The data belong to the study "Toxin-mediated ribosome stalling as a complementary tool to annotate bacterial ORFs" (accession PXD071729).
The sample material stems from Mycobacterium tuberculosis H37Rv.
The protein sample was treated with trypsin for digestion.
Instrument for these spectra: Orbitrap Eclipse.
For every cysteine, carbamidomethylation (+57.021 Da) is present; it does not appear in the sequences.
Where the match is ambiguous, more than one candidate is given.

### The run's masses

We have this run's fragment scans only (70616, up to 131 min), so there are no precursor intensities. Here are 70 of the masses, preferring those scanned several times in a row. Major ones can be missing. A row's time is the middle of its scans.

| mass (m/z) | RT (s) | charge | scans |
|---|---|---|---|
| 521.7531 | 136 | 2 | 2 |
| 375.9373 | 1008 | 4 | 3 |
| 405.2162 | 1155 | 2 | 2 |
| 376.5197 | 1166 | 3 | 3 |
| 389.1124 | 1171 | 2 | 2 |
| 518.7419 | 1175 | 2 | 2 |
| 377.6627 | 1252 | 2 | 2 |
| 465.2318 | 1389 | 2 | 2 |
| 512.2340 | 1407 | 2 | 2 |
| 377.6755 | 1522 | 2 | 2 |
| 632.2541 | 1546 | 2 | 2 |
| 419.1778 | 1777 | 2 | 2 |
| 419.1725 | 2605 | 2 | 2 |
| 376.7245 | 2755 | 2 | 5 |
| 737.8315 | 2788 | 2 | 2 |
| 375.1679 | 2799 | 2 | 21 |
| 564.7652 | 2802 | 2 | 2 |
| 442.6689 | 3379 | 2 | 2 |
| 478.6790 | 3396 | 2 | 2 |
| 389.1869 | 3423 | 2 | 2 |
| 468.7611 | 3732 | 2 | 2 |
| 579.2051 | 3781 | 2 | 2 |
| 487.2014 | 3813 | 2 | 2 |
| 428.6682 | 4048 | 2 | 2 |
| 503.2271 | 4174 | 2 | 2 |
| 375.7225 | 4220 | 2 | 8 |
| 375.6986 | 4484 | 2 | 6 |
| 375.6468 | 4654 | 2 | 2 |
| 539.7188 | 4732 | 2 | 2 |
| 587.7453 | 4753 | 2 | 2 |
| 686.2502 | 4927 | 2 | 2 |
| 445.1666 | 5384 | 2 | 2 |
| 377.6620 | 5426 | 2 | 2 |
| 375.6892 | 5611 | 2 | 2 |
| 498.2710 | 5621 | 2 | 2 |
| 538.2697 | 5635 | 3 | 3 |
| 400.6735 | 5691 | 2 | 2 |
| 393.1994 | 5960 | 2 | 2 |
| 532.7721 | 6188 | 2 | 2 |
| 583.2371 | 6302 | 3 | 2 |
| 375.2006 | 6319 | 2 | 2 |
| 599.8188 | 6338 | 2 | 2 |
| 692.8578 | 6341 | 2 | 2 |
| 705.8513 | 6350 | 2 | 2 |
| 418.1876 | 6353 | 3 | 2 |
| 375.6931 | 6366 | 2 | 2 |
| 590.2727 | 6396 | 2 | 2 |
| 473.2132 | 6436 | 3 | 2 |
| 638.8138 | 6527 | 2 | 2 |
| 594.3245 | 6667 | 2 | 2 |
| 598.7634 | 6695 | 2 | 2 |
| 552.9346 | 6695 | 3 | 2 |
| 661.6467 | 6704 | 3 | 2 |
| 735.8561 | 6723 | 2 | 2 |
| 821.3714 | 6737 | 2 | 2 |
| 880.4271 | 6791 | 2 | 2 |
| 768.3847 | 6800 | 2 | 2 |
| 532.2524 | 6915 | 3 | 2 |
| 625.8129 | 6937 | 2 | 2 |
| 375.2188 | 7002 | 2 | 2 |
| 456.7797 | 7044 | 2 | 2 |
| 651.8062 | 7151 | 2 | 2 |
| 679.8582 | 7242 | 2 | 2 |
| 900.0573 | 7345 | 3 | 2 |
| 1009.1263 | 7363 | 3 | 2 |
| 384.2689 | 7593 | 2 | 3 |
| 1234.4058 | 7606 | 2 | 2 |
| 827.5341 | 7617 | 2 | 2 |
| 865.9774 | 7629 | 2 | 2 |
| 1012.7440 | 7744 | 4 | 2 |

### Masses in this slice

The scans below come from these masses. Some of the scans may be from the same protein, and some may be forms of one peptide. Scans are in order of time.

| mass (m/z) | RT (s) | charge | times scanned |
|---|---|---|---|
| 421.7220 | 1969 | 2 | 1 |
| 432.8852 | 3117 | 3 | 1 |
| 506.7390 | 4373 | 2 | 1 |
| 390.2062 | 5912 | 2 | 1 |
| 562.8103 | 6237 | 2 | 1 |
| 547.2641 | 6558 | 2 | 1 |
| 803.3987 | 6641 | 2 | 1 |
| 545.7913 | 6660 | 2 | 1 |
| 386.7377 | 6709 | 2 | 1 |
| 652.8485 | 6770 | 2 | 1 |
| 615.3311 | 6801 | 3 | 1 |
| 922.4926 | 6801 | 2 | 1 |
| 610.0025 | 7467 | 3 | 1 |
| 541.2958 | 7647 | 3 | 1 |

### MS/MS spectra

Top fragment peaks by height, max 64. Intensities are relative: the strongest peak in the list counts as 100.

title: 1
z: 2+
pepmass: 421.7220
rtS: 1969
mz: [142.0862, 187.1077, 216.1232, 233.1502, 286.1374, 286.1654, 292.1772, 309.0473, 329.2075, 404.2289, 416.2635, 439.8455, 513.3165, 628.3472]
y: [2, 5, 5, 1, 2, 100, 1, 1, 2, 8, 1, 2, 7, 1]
Fragment assignments:
- 187.1077: a2
- 416.2635: y4
- 513.3165: y5
- 628.3472: y6
Best hit: DVDPAVAR - 0.90

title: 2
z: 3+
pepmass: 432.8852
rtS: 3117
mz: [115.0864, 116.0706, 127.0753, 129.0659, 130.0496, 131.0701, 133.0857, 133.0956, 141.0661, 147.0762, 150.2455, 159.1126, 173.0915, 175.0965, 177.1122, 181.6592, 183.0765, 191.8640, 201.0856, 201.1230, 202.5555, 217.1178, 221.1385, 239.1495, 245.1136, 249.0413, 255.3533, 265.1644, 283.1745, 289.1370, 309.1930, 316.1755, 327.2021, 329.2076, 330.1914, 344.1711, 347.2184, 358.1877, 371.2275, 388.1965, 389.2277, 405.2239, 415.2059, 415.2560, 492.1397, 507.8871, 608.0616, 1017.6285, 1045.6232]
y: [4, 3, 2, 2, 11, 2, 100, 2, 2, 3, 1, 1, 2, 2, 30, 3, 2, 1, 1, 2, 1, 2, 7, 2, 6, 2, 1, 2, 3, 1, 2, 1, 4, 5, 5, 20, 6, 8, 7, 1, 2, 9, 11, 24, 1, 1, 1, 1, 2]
Fragment assignments: nothing assigned
Best hit: none found

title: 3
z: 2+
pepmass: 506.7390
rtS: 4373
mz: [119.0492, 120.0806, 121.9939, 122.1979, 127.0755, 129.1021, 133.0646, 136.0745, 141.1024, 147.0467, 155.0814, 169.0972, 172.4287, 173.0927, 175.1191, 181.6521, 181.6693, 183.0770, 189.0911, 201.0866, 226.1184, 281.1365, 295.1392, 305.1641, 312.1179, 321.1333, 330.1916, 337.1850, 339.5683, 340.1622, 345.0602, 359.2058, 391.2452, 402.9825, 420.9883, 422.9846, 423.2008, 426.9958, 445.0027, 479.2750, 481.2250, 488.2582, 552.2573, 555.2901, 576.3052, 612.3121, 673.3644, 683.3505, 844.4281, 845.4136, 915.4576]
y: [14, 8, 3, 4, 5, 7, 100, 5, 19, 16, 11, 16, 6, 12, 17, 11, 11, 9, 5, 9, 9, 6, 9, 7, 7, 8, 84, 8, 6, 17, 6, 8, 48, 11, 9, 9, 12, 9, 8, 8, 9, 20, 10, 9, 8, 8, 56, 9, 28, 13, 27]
Fragment assignments: nothing assigned
Best hit: none found

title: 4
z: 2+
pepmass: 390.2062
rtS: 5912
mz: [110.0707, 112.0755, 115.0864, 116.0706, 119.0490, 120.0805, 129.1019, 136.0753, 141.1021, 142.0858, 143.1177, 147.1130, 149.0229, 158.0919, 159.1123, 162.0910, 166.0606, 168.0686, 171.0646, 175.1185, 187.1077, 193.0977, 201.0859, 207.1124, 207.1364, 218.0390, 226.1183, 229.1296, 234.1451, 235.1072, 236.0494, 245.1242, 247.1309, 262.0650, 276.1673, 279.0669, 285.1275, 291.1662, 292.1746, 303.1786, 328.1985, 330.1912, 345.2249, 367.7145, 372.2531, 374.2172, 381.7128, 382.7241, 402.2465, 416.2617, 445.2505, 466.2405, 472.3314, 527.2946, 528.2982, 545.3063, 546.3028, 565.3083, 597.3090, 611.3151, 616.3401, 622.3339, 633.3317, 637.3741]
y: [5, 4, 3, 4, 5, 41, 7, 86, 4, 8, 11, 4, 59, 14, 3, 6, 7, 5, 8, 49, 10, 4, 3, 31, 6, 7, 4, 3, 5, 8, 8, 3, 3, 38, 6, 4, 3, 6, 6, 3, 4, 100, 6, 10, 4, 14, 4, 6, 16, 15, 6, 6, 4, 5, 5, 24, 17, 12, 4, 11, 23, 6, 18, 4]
Fragment assignments:
- 136.0753: imm Y
- 158.0919: y1-NH3
- 175.1185: y1
- 207.1124: a2
- 235.1072: b2
- 328.1985: y3-NH3
- 345.2249: y3
- 416.2617: y4
- 527.2946: y5-H2O
- 545.3063: y5
- 616.3401: y6
Best hit: YAEAGIR - 0.99

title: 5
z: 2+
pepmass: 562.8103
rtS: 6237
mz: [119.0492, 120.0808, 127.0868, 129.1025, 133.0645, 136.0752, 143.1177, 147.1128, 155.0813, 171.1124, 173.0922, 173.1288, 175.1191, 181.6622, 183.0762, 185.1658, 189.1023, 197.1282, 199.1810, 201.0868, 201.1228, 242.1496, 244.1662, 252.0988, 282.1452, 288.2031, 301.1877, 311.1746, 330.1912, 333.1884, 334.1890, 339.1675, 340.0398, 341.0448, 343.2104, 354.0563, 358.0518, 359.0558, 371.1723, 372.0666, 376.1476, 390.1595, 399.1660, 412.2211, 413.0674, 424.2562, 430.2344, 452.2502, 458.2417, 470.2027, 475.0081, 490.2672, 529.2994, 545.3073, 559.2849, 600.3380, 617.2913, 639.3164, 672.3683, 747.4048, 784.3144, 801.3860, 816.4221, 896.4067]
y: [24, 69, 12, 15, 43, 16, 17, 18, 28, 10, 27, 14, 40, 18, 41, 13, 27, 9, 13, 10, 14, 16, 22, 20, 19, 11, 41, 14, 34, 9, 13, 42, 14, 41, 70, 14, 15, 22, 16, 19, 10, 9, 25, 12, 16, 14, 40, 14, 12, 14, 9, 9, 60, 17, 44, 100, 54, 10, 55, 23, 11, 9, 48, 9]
Fragment assignments: nothing assigned
Best hit: not identified

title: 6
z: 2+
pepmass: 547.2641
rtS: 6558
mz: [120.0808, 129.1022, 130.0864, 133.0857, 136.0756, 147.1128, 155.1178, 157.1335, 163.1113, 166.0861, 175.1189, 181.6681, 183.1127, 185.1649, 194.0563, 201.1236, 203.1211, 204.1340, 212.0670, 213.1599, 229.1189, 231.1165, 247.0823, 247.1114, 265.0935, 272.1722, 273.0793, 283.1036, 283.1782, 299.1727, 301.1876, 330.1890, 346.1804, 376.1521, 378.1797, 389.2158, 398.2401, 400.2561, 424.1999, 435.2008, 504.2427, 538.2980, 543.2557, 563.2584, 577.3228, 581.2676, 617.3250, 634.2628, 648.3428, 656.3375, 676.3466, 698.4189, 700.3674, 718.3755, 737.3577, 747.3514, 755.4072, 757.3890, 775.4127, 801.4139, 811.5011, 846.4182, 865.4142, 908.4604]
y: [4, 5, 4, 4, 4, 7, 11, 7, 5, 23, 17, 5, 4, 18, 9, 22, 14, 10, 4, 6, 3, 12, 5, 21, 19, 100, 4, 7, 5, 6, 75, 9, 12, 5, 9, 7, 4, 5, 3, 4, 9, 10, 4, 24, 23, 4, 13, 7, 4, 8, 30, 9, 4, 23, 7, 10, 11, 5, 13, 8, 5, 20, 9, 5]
Fragment assignments:
- 175.1189: y1
- 201.1236: a2
- 229.1189: b2
- 376.1521: b3
- 389.2158: y3
- 424.1999: y7-H2O²⁺
- 504.2427: y4
- 617.3250: y5
- 700.3674: y6-H2O
- 718.3755: y6
- 801.4139: y7-CH4SO
- 865.4142: y7
Best hit: DLM(ox)TLDVDR - 0.99
Likely interfering peptide: VM(ox)VICSDPR [z=2] - b2 247.1114, y2 272.1722, b3 346.1804, y5 634.2628, y6 747.3514, y7 846.4182

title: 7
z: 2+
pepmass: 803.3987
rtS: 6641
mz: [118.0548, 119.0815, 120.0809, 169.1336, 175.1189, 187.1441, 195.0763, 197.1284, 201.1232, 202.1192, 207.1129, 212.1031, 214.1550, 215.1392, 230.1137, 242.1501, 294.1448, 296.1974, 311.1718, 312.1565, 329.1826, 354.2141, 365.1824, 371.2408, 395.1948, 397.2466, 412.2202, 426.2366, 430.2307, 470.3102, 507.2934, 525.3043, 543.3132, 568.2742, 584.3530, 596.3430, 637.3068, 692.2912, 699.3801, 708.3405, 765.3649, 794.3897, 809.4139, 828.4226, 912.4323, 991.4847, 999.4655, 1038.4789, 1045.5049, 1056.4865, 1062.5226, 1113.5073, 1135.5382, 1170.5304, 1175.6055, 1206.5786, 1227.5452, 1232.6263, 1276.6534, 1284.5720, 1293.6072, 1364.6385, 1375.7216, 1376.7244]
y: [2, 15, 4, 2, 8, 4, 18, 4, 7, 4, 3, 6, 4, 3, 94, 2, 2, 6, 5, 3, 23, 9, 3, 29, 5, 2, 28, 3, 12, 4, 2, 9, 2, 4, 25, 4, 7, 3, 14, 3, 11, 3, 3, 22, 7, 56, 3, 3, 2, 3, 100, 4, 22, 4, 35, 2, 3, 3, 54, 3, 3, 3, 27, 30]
Fragment assignments:
- 175.1189: y1
- 214.1550: a2
- 242.1501: b2
- 568.2742: y11²⁺
- 794.3897: precursor-H2O²⁺
- 809.4139: y7
- 1038.4789: y10
- 1135.5382: y11
- 1206.5786: y12
- 1293.6072: y13
- 1364.6385: y14
Best hit: QLASAPGGDSYAEALR - 0.90
Likely interfering peptide: TQVTIAYEDNVPVR [z=2] - b2 230.1137, b3 329.1826, y3 371.2408, b4 430.2307, y4 470.3102, b5 543.3132, y5 584.3530, y6 699.3801, y7 828.4226, y8 991.4847, y9 1062.5226, y10 1175.6055, y11 1276.6534, y12 1375.7216

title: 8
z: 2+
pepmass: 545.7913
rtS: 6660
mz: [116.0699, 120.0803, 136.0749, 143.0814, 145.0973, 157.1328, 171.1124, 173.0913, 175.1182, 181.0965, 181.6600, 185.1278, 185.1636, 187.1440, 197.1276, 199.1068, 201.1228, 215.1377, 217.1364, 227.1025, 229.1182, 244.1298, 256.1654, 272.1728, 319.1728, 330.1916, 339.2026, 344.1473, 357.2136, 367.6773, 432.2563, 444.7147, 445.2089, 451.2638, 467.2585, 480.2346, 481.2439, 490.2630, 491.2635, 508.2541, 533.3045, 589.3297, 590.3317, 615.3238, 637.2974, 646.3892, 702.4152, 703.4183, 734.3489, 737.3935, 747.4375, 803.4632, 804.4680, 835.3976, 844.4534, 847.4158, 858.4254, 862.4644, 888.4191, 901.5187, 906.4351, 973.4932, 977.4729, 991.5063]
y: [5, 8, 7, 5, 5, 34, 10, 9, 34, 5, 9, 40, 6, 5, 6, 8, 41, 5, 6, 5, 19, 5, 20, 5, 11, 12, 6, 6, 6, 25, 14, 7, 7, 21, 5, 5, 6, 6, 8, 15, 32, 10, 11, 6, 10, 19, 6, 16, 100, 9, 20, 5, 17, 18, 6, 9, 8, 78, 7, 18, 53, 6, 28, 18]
Fragment assignments:
- 175.1182: y1
- 201.1228: a2
- 229.1182: b2
- 319.1728: y3
- 344.1473: b3
- 432.2563: y4
- 533.3045: y5
- 646.3892: y6
- 747.4375: y7
- 844.4534: y8-H2O
- 862.4644: y8
- 973.4932: y9-H2O
- 991.5063: y9
Best hit: VEDTLTLGSR - 0.99
Likely interfering peptide: IAATPEFADR [z=2] - b2 185.1278, b3 256.1654, b4 357.2136, y4 508.2541, y5 637.2974, y6 734.3489, y7 835.3976, y8 906.4351, y9 977.4729

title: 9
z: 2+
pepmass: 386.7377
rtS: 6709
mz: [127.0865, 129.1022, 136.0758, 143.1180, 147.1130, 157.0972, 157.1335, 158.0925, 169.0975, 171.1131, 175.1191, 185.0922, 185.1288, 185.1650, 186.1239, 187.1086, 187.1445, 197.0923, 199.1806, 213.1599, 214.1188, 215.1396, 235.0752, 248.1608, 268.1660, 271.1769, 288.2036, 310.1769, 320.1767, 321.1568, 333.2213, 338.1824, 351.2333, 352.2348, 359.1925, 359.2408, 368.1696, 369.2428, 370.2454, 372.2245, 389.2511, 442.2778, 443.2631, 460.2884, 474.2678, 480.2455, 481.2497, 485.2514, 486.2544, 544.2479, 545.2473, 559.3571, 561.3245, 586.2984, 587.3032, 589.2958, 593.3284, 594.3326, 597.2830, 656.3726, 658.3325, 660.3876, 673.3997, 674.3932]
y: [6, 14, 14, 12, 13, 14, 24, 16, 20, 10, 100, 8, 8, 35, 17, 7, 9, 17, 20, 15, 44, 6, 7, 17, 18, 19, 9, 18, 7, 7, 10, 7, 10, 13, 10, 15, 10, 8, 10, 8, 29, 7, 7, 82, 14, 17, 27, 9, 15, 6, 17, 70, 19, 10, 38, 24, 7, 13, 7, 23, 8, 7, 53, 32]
Fragment assignments:
- 143.1180: internal VA-CO
- 158.0925: y1-NH3
- 171.1131: internal VA
- 175.1191: y1
- 186.1239: a2
- 187.1445: internal TL-CO
- 197.0923: b2-NH3
- 214.1188: b2
- 215.1396: internal TL
- 271.1769: y2-NH3
- 288.2036: y2
- 372.2245: y3-NH3
- 389.2511: y3
- 442.2778: y4-H2O
- 443.2631: y4-NH3
- 460.2884: y4
- 559.3571: y5
- 656.3726: y6-NH3
- 673.3997: y6
Best hit: VNVATLR - 0.99

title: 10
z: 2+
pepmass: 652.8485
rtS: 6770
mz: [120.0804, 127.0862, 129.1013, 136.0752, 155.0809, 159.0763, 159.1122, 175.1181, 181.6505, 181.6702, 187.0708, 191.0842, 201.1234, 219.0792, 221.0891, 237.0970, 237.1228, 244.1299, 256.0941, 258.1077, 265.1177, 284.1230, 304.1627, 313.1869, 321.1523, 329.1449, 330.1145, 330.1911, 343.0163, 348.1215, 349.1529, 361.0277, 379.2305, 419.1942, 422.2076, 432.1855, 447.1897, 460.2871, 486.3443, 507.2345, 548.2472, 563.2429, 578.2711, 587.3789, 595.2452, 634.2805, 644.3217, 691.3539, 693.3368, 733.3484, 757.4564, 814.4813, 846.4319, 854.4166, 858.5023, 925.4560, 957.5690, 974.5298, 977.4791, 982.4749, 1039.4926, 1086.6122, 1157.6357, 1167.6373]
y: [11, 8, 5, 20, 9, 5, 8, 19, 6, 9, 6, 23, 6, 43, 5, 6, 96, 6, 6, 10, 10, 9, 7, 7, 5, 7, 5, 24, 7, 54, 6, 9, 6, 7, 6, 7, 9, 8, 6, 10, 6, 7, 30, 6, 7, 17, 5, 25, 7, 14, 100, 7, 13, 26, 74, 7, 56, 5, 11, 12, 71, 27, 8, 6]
Fragment assignments:
- 155.0809: b2-CH4SO
- 175.1181: y1
- 191.0842: a2
- 201.1234: internal VT
- 219.0792: b2
- 284.1230: b3-CH4SO
- 330.1145: b3-H2O
- 348.1215: b3
- 379.2305: y7²⁺
- 419.1942: a4
- 447.1897: b4
- 460.2871: y4
- 757.4564: y7
- 858.5023: y8
- 957.5690: y9
- 1086.6122: y10
Best hit: M(ox)AEVTPTVTALR - 0.99

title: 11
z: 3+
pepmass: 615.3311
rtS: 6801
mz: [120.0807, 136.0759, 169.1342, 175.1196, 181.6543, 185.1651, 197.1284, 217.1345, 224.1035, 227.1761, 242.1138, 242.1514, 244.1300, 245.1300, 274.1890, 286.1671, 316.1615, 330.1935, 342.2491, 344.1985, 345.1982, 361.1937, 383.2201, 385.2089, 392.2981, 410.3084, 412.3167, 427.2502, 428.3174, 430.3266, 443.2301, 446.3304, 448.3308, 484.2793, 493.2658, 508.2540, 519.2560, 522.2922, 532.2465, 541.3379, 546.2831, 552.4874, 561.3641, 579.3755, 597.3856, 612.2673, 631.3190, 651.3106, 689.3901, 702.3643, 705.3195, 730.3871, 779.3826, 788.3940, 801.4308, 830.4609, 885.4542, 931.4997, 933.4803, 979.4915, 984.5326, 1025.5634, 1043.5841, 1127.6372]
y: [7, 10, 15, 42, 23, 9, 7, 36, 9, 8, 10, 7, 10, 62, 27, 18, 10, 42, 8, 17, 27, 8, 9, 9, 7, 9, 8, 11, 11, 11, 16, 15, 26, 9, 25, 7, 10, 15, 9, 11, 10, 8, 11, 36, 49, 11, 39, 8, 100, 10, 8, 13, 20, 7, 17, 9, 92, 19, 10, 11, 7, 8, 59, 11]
Fragment assignments:
- 224.1035: internal PGS-H2O
- 242.1138: internal PGS
- 345.1982: y7²⁺
- 385.2089: b4
- 484.2793: b5
- 493.2658: y5
- 522.2922: y11²⁺
- 631.3190: b6
- 689.3901: y7
- 730.3871: b7
- 801.4308: b8
- 1025.5634: y11-H2O
- 1043.5841: y11
Best hit: VADVVM(ox)VAPGSIPVTTSGK - 0.90

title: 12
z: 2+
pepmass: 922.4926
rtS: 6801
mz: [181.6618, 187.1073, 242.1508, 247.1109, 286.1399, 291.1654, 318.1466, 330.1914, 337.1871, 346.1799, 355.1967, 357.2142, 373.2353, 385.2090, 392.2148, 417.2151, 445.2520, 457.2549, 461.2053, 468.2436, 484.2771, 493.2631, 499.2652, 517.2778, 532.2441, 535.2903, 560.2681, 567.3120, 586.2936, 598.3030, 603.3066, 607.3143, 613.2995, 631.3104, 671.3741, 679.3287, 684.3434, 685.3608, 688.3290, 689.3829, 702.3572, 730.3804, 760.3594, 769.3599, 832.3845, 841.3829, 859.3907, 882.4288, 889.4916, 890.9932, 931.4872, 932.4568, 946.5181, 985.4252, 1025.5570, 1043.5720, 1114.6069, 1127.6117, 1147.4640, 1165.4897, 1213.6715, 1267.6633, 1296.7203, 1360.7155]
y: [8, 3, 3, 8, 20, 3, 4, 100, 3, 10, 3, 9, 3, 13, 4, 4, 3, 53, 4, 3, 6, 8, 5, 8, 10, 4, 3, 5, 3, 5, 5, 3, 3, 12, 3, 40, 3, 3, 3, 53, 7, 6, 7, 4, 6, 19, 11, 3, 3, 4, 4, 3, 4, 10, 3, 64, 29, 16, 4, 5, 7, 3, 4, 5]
The same neutral mass as scan 11, in a different charge state and at about the same time. Shared peaks include that scan's b4, b5, b6, b7, y5, y7 and y11.
Fragment assignments:
- 187.1073: y2-NH3
- 286.1399: b3
- 291.1654: y3
- 318.1466: internal M(ox)VA
- 346.1799: internal VVM(ox)
- 355.1967: internal PGSI
- 357.2142: a4
- 385.2090: b4
- 392.2148: y4
- 417.2151: internal VM(ox)VA
- 445.2520: y9²⁺
- 461.2053: internal DVVM(ox)
- 484.2771: b5
- 493.2631: y5
- 567.3120: b6-CH4SO
- 613.2995: b6-H2O
- 631.3104: b6
- 671.3741: y7-H2O
- 689.3829: y7
- 730.3804: b7
- 889.4916: y9
- 946.5181: y10
- 1025.5570: y11-H2O
- 1043.5720: y11
- 1114.6069: y12
- 1213.6715: y13
- 1296.7203: y14-CH4SO
- 1360.7155: y14
Best hit: VADVVM(ox)VAPGSIPVTTSGK - 0.99

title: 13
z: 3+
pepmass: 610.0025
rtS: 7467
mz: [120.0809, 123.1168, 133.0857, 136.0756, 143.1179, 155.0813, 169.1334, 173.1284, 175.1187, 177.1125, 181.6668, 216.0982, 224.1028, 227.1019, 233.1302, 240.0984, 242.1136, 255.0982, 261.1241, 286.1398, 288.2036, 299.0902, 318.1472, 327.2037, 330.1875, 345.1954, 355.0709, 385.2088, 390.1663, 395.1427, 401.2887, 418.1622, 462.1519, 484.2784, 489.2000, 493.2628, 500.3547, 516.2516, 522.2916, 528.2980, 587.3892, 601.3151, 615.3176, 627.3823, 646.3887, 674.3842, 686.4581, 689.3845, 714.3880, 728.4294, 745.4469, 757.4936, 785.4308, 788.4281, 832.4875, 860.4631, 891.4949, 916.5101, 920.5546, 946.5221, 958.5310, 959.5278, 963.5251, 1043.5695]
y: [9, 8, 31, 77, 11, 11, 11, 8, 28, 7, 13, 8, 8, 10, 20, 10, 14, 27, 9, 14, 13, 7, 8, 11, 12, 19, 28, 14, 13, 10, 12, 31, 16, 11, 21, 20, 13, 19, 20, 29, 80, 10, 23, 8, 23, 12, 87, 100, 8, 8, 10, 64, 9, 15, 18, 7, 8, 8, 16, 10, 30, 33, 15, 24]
Against scan 12, this peptide measures about 15.98 Da lighter. Shared peaks include scan 12's b3, b4, b5, y5, y7, y10 and y11. Moved by the same mass: scan 12's b6 to 615.3176, b7 to 714.3880.
Fragment assignments:
- 143.1179: a2
- 224.1028: internal PGS-H2O
- 242.1136: internal PGS
- 286.1398: b3
- 330.1875: internal VVM
- 345.1954: y7²⁺
- 385.2088: b4
- 484.2784: b5
- 493.2628: y5
- 522.2916: y11²⁺
- 615.3176: b6
- 689.3845: y7
- 714.3880: b7
- 785.4308: b8
- 946.5221: y10
- 1043.5695: y11
Best hit: VADVVMVAPGSIPVTTSGK - 0.99

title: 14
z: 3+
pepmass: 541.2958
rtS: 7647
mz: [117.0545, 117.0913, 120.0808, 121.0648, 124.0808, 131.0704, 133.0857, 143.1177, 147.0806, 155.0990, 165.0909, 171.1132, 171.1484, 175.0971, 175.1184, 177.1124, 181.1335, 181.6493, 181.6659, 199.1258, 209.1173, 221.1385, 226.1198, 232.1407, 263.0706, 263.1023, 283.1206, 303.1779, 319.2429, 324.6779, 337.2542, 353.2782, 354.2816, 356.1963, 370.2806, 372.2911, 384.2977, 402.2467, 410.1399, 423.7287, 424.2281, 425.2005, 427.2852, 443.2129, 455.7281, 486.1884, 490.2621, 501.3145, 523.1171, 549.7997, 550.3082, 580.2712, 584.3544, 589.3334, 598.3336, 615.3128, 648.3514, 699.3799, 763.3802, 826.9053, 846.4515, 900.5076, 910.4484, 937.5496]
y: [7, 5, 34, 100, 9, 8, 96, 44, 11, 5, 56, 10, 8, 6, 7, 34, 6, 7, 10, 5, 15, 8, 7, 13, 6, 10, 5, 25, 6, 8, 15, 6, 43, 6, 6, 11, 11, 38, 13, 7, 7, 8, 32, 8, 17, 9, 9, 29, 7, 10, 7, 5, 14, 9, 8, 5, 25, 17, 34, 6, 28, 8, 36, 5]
Fragment assignments:
- 175.1184: y1
- 356.1963: b5
- 549.7997: y10²⁺
- 589.3334: y11-H2O²⁺
- 598.3336: y11²⁺
- 937.5496: y9-CH4SO
Best hit: AAAAAAPPPLDVM(ox)AALR - 0.90
Likely interfering peptide: AVFDM(ox)VVAGR [z=2] - b2 171.1132, y2 232.1407, y3 303.1779, y4 402.2467, y5 501.3145, y6 648.3514, y7 763.3802, y8 910.4484

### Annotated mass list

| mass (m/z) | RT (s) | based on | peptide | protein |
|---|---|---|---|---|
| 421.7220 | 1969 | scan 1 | DVDPAVAR | hemA |
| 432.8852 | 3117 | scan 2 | no label | - |
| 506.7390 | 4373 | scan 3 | no label | - |
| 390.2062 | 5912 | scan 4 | YAEAGIR | hsaG |
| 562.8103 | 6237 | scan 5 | no label | - |
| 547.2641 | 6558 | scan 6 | DLM(ox)TLDVDR | trpC |
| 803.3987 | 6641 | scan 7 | QLASAPGGDSYAEALR | hemA |
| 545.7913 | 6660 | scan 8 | VEDTLTLGSR | tsaE |
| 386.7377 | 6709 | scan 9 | VNVATLR | fadD29 |
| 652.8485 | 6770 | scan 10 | M(ox)AEVTPTVTALR | hemA |
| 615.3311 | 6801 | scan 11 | VADVVM(ox)VAPGSIPVTTSGK | fadD29 |
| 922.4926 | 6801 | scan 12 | VADVVM(ox)VAPGSIPVTTSGK | fadD29 |
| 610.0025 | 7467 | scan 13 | VADVVMVAPGSIPVTTSGK | fadD29 |
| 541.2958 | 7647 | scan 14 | AAAAAAPPPLDVM(ox)AALR | trpC |

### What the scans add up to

- Scans 1, 7 and 10: 3 peptides of Glutamyl-tRNA reductase (hemA, P9WMP7). These scans cover residues 293-300, 345-356 and 406-421 of its 468 residues.
- Scans 6 and 14: 2 peptides of Indole-3-glycerol phosphate synthase (trpC, P9WFX7). These scans cover residues 32-48 and 192-200 of its 272 residues.
- Scans 9, 11, 12 and 13: 2 peptides of 4-hydroxyphenylalkanoate adenylyltransferase (fadD29, P95141). These scans cover residues 340-346 and 579-597 of its 619 residues.